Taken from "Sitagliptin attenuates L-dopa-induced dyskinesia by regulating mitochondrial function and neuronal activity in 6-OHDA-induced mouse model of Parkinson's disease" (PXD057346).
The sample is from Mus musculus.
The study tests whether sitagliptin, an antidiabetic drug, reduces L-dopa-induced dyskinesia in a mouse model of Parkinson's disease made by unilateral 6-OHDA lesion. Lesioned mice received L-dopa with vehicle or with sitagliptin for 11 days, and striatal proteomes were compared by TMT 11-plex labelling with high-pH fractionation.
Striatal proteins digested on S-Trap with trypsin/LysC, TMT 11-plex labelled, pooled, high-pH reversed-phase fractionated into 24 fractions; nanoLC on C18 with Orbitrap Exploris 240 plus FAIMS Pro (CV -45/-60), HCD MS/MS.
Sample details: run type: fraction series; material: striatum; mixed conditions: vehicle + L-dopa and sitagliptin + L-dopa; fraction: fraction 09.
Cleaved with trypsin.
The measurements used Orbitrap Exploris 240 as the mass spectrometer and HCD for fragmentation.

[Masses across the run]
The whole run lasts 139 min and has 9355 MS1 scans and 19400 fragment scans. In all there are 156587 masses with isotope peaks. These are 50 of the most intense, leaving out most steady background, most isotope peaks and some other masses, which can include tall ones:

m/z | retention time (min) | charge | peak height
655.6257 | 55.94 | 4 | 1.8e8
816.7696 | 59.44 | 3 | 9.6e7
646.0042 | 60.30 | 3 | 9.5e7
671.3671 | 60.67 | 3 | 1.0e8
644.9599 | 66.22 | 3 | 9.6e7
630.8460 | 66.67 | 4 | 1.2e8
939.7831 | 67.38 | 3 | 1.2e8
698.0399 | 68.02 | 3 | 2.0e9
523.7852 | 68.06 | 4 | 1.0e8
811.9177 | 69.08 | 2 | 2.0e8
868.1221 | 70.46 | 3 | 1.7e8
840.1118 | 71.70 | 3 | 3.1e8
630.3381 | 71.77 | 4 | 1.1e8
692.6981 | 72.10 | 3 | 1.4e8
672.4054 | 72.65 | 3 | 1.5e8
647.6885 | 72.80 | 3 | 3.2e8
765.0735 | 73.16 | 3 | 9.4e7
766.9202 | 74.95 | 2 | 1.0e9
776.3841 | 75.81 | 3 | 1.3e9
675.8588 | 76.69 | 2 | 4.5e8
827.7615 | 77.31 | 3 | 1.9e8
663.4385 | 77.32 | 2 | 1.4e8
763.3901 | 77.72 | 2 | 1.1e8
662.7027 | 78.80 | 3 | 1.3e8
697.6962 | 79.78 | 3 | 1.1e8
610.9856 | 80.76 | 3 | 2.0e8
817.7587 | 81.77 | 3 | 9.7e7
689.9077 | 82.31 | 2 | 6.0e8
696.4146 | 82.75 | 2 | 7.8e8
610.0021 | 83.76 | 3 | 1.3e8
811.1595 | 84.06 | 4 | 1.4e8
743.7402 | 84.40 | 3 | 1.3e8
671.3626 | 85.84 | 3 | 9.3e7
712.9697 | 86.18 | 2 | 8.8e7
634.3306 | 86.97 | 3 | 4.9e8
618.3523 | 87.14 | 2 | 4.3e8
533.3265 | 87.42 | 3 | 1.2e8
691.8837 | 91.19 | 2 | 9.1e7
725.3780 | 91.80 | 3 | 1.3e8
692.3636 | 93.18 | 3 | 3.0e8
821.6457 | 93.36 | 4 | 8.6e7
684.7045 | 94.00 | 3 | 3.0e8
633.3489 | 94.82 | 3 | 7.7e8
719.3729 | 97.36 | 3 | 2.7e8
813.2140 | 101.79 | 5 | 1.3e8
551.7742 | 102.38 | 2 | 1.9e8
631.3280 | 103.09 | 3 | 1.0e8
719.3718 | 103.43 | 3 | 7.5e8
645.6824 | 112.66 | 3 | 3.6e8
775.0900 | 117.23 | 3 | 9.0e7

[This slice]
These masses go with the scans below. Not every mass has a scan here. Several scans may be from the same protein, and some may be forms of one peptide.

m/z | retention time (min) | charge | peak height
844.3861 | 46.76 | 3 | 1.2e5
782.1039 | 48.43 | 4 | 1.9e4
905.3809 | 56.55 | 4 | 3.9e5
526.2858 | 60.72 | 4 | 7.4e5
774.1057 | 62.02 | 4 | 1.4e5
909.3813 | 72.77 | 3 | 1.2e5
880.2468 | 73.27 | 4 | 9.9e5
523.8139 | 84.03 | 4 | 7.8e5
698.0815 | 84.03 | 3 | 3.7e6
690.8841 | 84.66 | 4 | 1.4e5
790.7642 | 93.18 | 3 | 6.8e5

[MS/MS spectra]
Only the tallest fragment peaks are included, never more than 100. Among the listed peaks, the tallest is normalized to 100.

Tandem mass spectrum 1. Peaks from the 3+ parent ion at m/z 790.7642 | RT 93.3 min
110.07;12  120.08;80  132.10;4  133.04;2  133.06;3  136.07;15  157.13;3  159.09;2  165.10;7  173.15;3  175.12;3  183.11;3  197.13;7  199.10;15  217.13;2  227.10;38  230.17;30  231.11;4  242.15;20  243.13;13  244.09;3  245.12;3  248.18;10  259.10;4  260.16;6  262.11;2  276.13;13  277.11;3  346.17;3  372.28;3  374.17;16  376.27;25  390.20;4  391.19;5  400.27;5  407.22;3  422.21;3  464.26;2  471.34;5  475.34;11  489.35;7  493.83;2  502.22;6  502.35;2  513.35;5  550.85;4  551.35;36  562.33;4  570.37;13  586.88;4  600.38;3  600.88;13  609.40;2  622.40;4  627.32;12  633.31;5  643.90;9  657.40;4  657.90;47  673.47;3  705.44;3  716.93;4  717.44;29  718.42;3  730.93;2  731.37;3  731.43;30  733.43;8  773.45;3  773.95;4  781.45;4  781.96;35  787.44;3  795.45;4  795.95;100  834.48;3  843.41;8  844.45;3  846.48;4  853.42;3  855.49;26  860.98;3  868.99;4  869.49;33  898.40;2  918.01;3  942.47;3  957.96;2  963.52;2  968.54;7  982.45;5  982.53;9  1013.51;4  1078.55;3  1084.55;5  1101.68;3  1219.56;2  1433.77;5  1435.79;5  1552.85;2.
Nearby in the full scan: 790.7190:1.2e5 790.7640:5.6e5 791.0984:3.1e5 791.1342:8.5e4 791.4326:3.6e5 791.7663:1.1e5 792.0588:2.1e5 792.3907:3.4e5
Putative IDs:
- [+229.1629]-KLTGK[+229.1629]DVNFEFPEFQL	0.85
- K[+229.1629]LTGK[+229.1629]DVNFEFPEFQL	0.10
Same sequence; the site is what is uncertain.
Ion assignments for the first candidate:
m/z 132.10: y1
m/z 260.16: y2
m/z 407.22: y3
m/z 633.31: y5
m/z 471.34: b2
m/z 493.83: b5^2
m/z 1101.68: b6
m/z 551.35: b6^2
m/z 600.88: b7^2
m/z 657.90: b8^2
m/z 731.43: b9^2
m/z 795.95: b10^2
m/z 869.49: b11^2
m/z 918.01: b12^2
m/z 982.53: b13^2
m/z 242.15: y2-18
m/z 243.13: y2-17
m/z 390.20: y3-17
m/z 787.44: b10-17^2
m/z 860.98: b11-17^2
m/z 199.10: int PE-28
m/z 217.13: int FP-28
m/z 227.10: int PE
m/z 245.12: int FP
m/z 259.10: int FE-18
m/z 262.11: int NF
m/z 276.13: int FQ
m/z 277.11: int FE
m/z 374.17: int EFP
m/z 502.22: int PEFQ
m/z 120.08: imm(F)
m/z 230.17: whole tag

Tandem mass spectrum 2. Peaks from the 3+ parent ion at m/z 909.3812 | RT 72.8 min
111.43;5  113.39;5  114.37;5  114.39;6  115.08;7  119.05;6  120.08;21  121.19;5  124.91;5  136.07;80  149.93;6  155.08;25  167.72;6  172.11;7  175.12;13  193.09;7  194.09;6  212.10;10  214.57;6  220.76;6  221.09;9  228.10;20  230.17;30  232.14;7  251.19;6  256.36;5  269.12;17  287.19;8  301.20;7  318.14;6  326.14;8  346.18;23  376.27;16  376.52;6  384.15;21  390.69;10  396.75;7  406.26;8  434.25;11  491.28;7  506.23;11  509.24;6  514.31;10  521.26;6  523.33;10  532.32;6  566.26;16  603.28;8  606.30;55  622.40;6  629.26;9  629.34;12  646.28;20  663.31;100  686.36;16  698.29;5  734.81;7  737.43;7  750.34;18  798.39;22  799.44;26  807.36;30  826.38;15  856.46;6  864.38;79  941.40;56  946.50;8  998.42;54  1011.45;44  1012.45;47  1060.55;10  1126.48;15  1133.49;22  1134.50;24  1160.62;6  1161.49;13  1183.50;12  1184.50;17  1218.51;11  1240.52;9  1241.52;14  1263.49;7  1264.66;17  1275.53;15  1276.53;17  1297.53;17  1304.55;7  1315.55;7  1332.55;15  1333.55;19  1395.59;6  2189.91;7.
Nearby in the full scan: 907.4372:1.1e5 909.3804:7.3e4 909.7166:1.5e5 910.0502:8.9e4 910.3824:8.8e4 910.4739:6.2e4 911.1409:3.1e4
Putative IDs:
- [+229.1629]-GFGDGYN[+0.9840]GYGGGPGGGN[+0.9840]FGGSPGYGGGR	0.99
Ion assignments:
m/z 175.12: y1
m/z 232.14: y2
m/z 346.18: y4
m/z 509.24: y5
m/z 566.26: y6
m/z 663.31: y7
m/z 750.34: y8
m/z 807.36: y9
m/z 864.38: y10
m/z 1011.45: y11
m/z 506.23: y11^2
m/z 1126.48: y12
m/z 1183.50: y13
m/z 1240.52: y14
m/z 1297.53: y15
m/z 287.19: b1
m/z 434.25: b2
m/z 491.28: b3
m/z 606.30: b4
m/z 826.38: b6
m/z 941.40: b7
m/z 998.42: b8
m/z 1161.49: b9
m/z 1218.51: b10
m/z 1275.53: b11
m/z 1332.55: b12
m/z 646.28: y7-17
m/z 406.26: a2
m/z 798.39: a6
m/z 1133.49: a9
m/z 1304.55: a12
m/z 155.08: int GP
m/z 193.09: int GY-28
m/z 212.10: int GGP
m/z 221.09: int GY
m/z 269.12: int GGGP
m/z 318.14: int PGY
m/z 384.15: int PGGGN[+0.9840]
m/z 120.08: imm(F)
m/z 136.07: imm(Y)
m/z 230.17: whole tag
m/z 1012.45: y11 M+1
m/z 1134.50: a9 M+1
m/z 1184.50: y13 M+1
m/z 1276.53: b11 M+1
m/z 1333.55: b12 M+1

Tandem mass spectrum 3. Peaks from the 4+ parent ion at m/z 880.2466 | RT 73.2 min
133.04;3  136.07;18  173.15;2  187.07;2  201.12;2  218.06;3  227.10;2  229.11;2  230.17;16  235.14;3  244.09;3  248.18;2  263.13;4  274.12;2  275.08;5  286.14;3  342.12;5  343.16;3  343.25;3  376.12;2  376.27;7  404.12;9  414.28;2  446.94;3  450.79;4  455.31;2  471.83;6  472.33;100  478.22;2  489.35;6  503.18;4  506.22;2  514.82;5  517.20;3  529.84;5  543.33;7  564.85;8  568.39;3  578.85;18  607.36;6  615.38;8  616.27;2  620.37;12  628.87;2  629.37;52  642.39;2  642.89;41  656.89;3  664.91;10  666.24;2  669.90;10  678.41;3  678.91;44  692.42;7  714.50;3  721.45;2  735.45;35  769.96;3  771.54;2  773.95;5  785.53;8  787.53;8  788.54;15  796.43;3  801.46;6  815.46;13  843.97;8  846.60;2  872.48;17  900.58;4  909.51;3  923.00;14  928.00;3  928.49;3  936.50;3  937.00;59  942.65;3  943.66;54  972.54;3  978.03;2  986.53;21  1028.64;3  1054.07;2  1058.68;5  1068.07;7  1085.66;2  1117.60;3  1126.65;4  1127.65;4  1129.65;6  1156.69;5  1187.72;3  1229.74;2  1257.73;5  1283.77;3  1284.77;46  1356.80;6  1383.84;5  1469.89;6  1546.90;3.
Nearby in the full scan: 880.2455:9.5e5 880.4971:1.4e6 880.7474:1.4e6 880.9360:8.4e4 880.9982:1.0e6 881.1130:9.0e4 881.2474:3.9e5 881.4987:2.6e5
Putative IDs:
- [+229.1629]-LAK[+229.1629]EQGATVLC[+57.0215]GGEVYVPEDPK[+229.1629]LK[+229.1629]	0.99
Ion assignments:
m/z 376.27: y1
m/z 489.35: y2
m/z 846.60: y3
m/z 943.66: y4
m/z 472.33: y4^2
m/z 1058.68: y5
m/z 529.84: y5^2
m/z 1187.72: y6
m/z 1284.77: y7
m/z 642.89: y7^2
m/z 1383.84: y8
m/z 692.42: y8^2
m/z 1546.90: y9
m/z 773.95: y9^2
m/z 343.25: b1
m/z 414.28: b2
m/z 771.54: b3
m/z 900.58: b4
m/z 450.79: b4^2
m/z 1028.64: b5
m/z 514.82: b5^2
m/z 1085.66: b6
m/z 543.33: b6^2
m/z 1156.69: b7
m/z 578.85: b7^2
m/z 1257.73: b8
m/z 629.37: b8^2
m/z 1356.80: b9
m/z 678.91: b9^2
m/z 1469.89: b10
m/z 735.45: b10^2
m/z 815.46: b11^2
m/z 843.97: b12^2
m/z 872.48: b13^2
m/z 937.00: b14^2
m/z 986.53: b15^2
m/z 1068.07: b16^2
m/z 1117.60: b17^2
m/z 620.37: b8-18^2
m/z 669.90: b9-18^2
m/z 928.00: b14-18^2
m/z 928.49: b14-17^2
m/z 978.03: b15-17^2
m/z 1229.74: a8
m/z 187.07: int GE
m/z 201.12: int TV
m/z 218.06: int C[+57.0215]G
m/z 227.10: int PE
m/z 229.11: int EV
m/z 235.14: int VY-28
m/z 244.09: int GGE
m/z 263.13: int VY
m/z 274.12: int LC[+57.0215]
m/z 275.08: int C[+57.0215]GG
m/z 286.14: int GEV
m/z 342.12: int PED
m/z 343.16: int GGEV
m/z 404.12: int C[+57.0215]GGE
m/z 455.31: int PK[+229.1629]
m/z 568.39: int PK[+229.1629]L
m/z 796.43: int PEDPK[+229.1629]
m/z 909.51: int PEDPK[+229.1629]L
m/z 133.04: imm(C(cam))
m/z 136.07: imm(Y)
m/z 230.17: whole tag

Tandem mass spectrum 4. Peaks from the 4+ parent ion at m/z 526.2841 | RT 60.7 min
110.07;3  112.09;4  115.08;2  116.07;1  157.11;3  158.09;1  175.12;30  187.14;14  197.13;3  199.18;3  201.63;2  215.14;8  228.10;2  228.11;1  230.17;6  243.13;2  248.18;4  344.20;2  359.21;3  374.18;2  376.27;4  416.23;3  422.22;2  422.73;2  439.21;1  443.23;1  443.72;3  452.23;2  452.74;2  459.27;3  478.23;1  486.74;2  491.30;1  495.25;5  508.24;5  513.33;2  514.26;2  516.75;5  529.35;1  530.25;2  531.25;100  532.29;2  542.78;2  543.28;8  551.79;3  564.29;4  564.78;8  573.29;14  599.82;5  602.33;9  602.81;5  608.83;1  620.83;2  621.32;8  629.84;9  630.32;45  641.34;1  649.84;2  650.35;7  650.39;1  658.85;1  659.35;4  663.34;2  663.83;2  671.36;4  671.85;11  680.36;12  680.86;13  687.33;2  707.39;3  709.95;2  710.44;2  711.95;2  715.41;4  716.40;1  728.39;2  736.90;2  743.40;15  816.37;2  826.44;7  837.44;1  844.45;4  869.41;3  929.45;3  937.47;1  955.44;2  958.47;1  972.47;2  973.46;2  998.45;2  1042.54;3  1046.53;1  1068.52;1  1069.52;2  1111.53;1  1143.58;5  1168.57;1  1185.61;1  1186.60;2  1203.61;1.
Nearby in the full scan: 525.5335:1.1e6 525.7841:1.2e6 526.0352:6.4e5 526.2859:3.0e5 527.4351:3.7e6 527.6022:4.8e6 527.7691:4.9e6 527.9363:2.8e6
Putative IDs:
- [+229.1629]-EGDVLTLLESEREARR	0.99
Ion assignments:
m/z 175.12: y1
m/z 201.63: y3^2
m/z 344.20: y5^2
m/z 452.23: y7^2
m/z 516.75: y8^2
m/z 573.29: y9^2
m/z 629.84: y10^2
m/z 680.36: y11^2
m/z 736.90: y12^2
m/z 359.21: b1
m/z 416.23: b2
m/z 531.25: b3
m/z 630.32: b4
m/z 743.40: b5
m/z 844.45: b6
m/z 157.11: y1-18
m/z 158.09: y1-17
m/z 514.26: y4-17
m/z 443.23: y7-18^2
m/z 443.72: y7-17^2
m/z 508.24: y8-17^2
m/z 564.29: y9-18^2
m/z 564.78: y9-17^2
m/z 620.83: y10-18^2
m/z 621.32: y10-17^2
m/z 671.36: y11-18^2
m/z 671.85: y11-17^2
m/z 728.39: y12-17^2
m/z 826.44: b6-18
m/z 602.33: a4
m/z 715.41: a5
m/z 187.14: int LT-28
m/z 197.13: int LT-18
m/z 215.14: int LT
m/z 243.13: int LE
m/z 112.09: imm(R-17)
m/z 230.17: whole tag
m/z 680.86: y11^2 M+1

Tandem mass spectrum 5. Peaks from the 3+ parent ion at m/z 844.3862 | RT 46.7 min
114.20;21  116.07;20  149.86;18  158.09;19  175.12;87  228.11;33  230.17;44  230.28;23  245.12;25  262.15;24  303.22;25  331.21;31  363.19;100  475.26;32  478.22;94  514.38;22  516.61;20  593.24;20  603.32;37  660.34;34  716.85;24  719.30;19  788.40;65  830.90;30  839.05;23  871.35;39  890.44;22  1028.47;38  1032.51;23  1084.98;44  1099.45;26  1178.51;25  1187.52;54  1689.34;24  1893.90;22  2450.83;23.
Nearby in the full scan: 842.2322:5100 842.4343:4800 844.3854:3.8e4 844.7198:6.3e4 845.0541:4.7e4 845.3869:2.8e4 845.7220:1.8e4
Putative IDs:
- [+229.1629]-TGSQGQC[+57.0215]TQVRVEFMDDTSR	0.99
Ion assignments:
m/z 175.12: y1
m/z 262.15: y2
m/z 363.19: y3
m/z 478.22: y4
m/z 593.24: y5
m/z 871.35: y7
m/z 1099.45: y9
m/z 331.21: b1
m/z 475.26: b3
m/z 603.32: b4
m/z 660.34: b5
m/z 788.40: b6
m/z 716.85: b11^2
m/z 830.90: b13^2
m/z 1084.98: b17^2
m/z 158.09: y1-17
m/z 245.12: y2-17
m/z 303.22: a1
m/z 230.17: whole tag

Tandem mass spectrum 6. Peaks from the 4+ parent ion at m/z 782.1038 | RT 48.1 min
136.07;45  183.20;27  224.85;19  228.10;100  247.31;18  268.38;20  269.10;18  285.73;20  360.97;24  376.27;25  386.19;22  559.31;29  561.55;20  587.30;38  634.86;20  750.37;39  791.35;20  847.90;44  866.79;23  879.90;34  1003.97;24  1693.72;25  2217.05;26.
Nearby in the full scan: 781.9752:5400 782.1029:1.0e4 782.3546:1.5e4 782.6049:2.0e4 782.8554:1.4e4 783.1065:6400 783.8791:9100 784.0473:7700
Putative IDs:
- [+229.1629]-HGYYM[+15.9949]TPC[+57.0215]ILTNC[+57.0215]RDDM[+15.9949]TC[+57.0215]VK[+229.1629]	0.60
- none of these	0.40
Ion assignments:
m/z 376.27: y1
m/z 587.30: b3
m/z 750.37: b4
m/z 559.31: a3
m/z 136.07: imm(Y)

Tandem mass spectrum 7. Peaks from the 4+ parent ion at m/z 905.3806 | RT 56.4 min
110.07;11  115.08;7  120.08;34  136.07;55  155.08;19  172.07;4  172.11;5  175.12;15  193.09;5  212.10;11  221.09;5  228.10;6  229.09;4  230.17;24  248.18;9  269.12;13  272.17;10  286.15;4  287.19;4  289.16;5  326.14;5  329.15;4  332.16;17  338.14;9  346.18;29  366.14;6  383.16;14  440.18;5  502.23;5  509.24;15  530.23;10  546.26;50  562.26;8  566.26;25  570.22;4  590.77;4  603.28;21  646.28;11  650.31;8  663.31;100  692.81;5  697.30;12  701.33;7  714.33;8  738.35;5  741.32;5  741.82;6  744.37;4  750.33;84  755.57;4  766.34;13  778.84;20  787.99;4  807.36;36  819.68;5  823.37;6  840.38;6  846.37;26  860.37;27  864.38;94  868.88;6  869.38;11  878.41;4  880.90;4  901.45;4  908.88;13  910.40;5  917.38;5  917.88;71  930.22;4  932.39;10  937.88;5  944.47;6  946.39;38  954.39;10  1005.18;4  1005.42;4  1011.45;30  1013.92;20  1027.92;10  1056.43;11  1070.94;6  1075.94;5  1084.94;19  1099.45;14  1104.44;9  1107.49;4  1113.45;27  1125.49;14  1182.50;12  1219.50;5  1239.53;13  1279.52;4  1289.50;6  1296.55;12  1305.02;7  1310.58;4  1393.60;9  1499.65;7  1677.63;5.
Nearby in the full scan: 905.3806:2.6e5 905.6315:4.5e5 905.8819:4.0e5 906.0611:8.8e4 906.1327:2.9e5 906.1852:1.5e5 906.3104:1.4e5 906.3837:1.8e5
Compared with scan 2, this peptide measures about 892.37 Da heavier. Shared peaks include scan 2's y1, y4, y5, y6, y7, y9, y10 and y11.
Putative IDs:
- [+229.1629]-GGSDGYGSGRGFGDGYN[+0.9840]GYGGGPGGGNFGGSPGYGGGR	0.98
Ion assignments:
m/z 175.12: y1
m/z 289.16: y3
m/z 346.18: y4
m/z 509.24: y5
m/z 566.26: y6
m/z 663.31: y7
m/z 332.16: y7^2
m/z 807.36: y9
m/z 864.38: y10
m/z 1011.45: y11
m/z 1125.49: y12
m/z 1182.50: y13
m/z 1239.53: y14
m/z 1296.55: y15
m/z 1393.60: y16
m/z 697.30: y16^2
m/z 287.19: b1
m/z 546.26: b4
m/z 603.28: b5
m/z 766.34: b6
m/z 823.37: b7
m/z 910.40: b8
m/z 562.26: b10^2
m/z 590.77: b11^2
m/z 692.81: b13^2
m/z 1499.65: b14
m/z 750.33: b14^2
m/z 778.84: b15^2
m/z 860.37: b16^2
m/z 917.88: b17^2
m/z 946.39: b18^2
m/z 1027.92: b19^2
m/z 1056.43: b20^2
m/z 1084.94: b21^2
m/z 1113.45: b22^2
m/z 329.15: y4-17
m/z 646.28: y7-17
m/z 846.37: y10-18
m/z 1107.49: y12-18
m/z 1279.52: y15-17
m/z 1310.58: b12-17
m/z 741.32: b14-18^2
m/z 908.88: b17-18^2
m/z 937.88: b18-17^2
m/z 1075.94: b21-18^2
m/z 1104.44: b22-18^2
m/z 738.35: a6
m/z 155.08: int GP
m/z 172.07: int GN
m/z 193.09: int GY-28
m/z 212.10: int GGP
m/z 221.09: int GY
m/z 229.09: int GGN
m/z 269.12: int GGGP
m/z 383.16: int PGGGN
m/z 530.23: int PGGGNF
m/z 120.08: imm(F)
m/z 136.07: imm(Y)
m/z 230.17: whole tag
m/z 741.82: b14-18^2 M+1

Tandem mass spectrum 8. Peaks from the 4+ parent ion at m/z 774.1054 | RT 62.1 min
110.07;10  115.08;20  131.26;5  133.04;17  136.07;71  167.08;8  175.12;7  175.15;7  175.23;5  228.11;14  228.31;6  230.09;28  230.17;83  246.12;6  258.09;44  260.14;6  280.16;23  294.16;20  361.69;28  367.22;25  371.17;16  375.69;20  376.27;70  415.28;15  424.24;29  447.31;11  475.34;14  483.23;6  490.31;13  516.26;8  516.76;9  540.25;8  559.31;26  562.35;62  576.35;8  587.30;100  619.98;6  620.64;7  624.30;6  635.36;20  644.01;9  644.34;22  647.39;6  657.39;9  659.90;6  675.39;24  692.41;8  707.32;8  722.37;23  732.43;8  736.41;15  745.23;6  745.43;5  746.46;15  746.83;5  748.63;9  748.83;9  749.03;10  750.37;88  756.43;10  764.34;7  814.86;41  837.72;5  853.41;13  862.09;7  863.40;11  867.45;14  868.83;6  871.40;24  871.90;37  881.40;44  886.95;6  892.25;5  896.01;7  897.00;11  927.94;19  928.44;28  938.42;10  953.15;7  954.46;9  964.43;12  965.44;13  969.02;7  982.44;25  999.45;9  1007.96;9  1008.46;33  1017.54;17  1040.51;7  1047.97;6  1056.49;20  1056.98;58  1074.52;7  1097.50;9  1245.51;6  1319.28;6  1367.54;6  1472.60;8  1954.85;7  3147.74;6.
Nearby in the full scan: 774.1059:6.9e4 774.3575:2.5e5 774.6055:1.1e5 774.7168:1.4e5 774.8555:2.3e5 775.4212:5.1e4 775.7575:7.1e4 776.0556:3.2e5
Putative IDs:
- [+229.1629]-HGYYMTPC[+57.0215]ILTNC[+57.0215]RDDMTC[+57.0215]VK[+229.1629]	0.99
Ion assignments:
m/z 376.27: y1
m/z 475.34: y2
m/z 635.36: y3
m/z 736.41: y4
m/z 867.45: y5
m/z 1097.50: y7
m/z 707.32: y9^2
m/z 764.34: y10^2
m/z 814.86: y11^2
m/z 871.40: y12^2
m/z 927.94: y13^2
m/z 1007.96: y14^2
m/z 367.22: b1
m/z 424.24: b2
m/z 587.30: b3
m/z 294.16: b3^2
m/z 750.37: b4
m/z 375.69: b4^2
m/z 881.40: b5
m/z 982.44: b6
m/z 540.25: b7^2
m/z 965.44: y6-17
m/z 483.23: y6-17^2
m/z 863.40: b5-18
m/z 964.43: b6-18
m/z 559.31: a3
m/z 722.37: a4
m/z 853.41: a5
m/z 954.46: a6
m/z 371.17: int PC[+57.0215]I
m/z 110.07: imm(H)
m/z 133.04: imm(C(cam))
m/z 136.07: imm(Y)
m/z 230.17: whole tag
m/z 871.90: y12^2 M+1
m/z 928.44: y13^2 M+1

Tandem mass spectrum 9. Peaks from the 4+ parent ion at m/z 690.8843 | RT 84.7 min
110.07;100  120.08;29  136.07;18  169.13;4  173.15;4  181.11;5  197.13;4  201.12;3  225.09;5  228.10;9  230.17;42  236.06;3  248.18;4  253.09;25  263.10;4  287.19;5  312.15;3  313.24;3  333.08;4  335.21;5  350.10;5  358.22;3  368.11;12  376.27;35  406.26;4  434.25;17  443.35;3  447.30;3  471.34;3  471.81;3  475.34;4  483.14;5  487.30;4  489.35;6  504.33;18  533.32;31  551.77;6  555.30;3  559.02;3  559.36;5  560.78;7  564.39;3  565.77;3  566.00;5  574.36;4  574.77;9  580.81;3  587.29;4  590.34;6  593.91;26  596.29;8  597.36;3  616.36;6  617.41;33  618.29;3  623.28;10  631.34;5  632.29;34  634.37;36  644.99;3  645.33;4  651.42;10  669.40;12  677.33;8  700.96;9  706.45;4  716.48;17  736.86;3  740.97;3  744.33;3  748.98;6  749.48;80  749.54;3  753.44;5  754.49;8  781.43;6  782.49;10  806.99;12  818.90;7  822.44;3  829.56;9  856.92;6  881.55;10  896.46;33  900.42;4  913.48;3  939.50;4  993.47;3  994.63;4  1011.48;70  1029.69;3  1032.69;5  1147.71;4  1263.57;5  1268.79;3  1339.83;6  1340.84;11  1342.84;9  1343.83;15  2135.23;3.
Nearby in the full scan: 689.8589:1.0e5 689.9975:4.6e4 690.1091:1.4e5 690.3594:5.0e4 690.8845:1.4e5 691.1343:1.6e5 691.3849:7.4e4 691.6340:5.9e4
Putative IDs:
- [+229.1629]-GFVTFDDHDPVDK[+229.1629]IVLQK[+229.1629]	0.99
Ion assignments:
m/z 376.27: y1
m/z 504.33: y2
m/z 617.41: y3
m/z 716.48: y4
m/z 829.56: y5
m/z 593.91: y6^2
m/z 651.42: y7^2
m/z 700.96: y8^2
m/z 749.48: y9^2
m/z 806.99: y10^2
m/z 287.19: b1
m/z 434.25: b2
m/z 533.32: b3
m/z 634.37: b4
m/z 781.43: b5
m/z 896.46: b6
m/z 1011.48: b7
m/z 574.77: b8^2
m/z 1263.57: b9
m/z 632.29: b9^2
m/z 487.30: y2-17
m/z 740.97: y9-17^2
m/z 616.36: b4-18
m/z 993.47: b7-18
m/z 565.77: b8-18^2
m/z 623.28: b9-18^2
m/z 406.26: a2
m/z 753.44: a5
m/z 169.13: int PV-28
m/z 197.13: int PV
m/z 201.12: int VT
m/z 225.09: int DH-28
m/z 253.09: int DH
m/z 263.10: int FD
m/z 312.15: int DPV
m/z 368.11: int DDH
m/z 443.35: int K[+229.1629]I-28
m/z 471.34: int K[+229.1629]I
m/z 483.14: int DDHD
m/z 669.40: int PVDK[+229.1629]
m/z 782.49: int PVDK[+229.1629]I
m/z 881.55: int PVDK[+229.1629]IV
m/z 110.07: imm(H)
m/z 120.08: imm(F)
m/z 230.17: whole tag

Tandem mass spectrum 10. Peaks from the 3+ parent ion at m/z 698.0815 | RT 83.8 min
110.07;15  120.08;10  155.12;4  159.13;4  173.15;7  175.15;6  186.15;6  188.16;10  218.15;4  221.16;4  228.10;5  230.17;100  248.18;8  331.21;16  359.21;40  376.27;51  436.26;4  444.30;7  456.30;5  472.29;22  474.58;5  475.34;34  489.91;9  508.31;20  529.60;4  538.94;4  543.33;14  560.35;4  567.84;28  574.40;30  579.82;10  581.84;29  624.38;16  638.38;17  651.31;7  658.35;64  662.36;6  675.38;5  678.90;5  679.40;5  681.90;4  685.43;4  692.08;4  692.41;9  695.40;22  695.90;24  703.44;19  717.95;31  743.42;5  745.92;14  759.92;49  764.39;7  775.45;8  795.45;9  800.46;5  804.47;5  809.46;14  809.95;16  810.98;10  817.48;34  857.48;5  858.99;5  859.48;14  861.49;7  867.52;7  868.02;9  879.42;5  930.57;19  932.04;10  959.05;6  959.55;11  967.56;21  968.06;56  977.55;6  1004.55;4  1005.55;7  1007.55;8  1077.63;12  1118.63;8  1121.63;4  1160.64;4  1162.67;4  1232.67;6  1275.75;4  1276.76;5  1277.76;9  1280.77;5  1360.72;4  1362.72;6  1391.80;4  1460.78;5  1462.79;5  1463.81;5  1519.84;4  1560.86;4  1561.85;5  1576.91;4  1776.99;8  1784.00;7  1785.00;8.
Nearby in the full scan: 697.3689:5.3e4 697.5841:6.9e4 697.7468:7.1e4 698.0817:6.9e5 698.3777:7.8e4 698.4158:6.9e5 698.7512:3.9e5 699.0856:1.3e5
Putative IDs:
- [+229.1629]-EIADK[+229.1629]FINEVVK[+229.1629]	0.99
Ion assignments:
m/z 376.27: y1
m/z 475.34: y2
m/z 574.40: y3
m/z 703.44: y4
m/z 817.48: y5
m/z 930.57: y6
m/z 1077.63: y7
m/z 717.95: y8^2
m/z 810.98: y10^2
m/z 867.52: y11^2
m/z 359.21: b1
m/z 472.29: b2
m/z 543.33: b3
m/z 658.35: b4
m/z 508.31: b5^2
m/z 1162.67: b6
m/z 581.84: b6^2
m/z 1275.75: b7
m/z 638.38: b7^2
m/z 695.40: b8^2
m/z 759.92: b9^2
m/z 809.46: b10^2
m/z 858.99: b11^2
m/z 685.43: y4-18
m/z 800.46: y5-17
m/z 331.21: a1
m/z 444.30: a2
m/z 692.08: parent-18^3
m/z 692.41: parent-17^3
m/z 120.08: imm(F)
m/z 230.17: whole tag
m/z 695.90: b8^2 M+1
m/z 809.95: b10^2 M+1
m/z 868.02: y11^2 M+1
m/z 1276.76: b7 M+1

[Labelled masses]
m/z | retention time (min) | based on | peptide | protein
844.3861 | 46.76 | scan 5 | [+229.1629]-TGSQGQC[+57.0215]TQVRVEFMDDTSR | Rps28
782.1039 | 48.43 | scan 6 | [+229.1629]-HGYYM[+15.9949]TPC[+57.0215]ILTNC[+57.0215]RDDM[+15.9949]TC[+57.0215]VK[+229.1629] (uncertain) | Aldh9a1, if the peptide is right
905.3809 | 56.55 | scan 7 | [+229.1629]-GGSDGYGSGRGFGDGYN[+0.9840]GYGGGPGGGNFGGSPGYGGGR | Hnrnpa2b1
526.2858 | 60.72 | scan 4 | [+229.1629]-EGDVLTLLESEREARR | Rps28
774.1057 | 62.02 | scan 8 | [+229.1629]-HGYYMTPC[+57.0215]ILTNC[+57.0215]RDDMTC[+57.0215]VK[+229.1629] | Aldh9a1
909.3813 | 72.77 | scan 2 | [+229.1629]-GFGDGYN[+0.9840]GYGGGPGGGN[+0.9840]FGGSPGYGGGR | Hnrnpa2b1
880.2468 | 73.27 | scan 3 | [+229.1629]-LAK[+229.1629]EQGATVLC[+57.0215]GGEVYVPEDPK[+229.1629]LK[+229.1629] | Aldh9a1
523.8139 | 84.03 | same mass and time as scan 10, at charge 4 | [+229.1629]-EIADK[+229.1629]FINEVVK[+229.1629] | Aldh9a1
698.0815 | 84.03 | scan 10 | [+229.1629]-EIADK[+229.1629]FINEVVK[+229.1629] | Aldh9a1
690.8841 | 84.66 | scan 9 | [+229.1629]-GFVTFDDHDPVDK[+229.1629]IVLQK[+229.1629] | Hnrnpa2b1
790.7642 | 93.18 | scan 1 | [+229.1629]-KLTGK[+229.1629]DVNFEFPEFQL (site uncertain) | Rps7

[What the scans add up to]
- Scans 2, 7 and 9: 3 peptides of Heterogeneous nuclear ribonucleoproteins A2/B1 (Hnrnpa2b1, O88569). These scans cover residues 156-173 and 229-266 of its 353 residues.
- Scans 3, 8 and 10: 3 peptides of 4-trimethylaminobutyraldehyde dehydrogenase (Aldh9a1, Q9JLJ2). These scans cover residues 299-310 and 345-389 of its 494 residues. Scan 6 may belong here too.
- Scans 4 and 5: 2 peptides of Small ribosomal subunit protein eS28 (Rps28, P62858). These scans cover residues 21-40 and 52-67 of its 69 residues.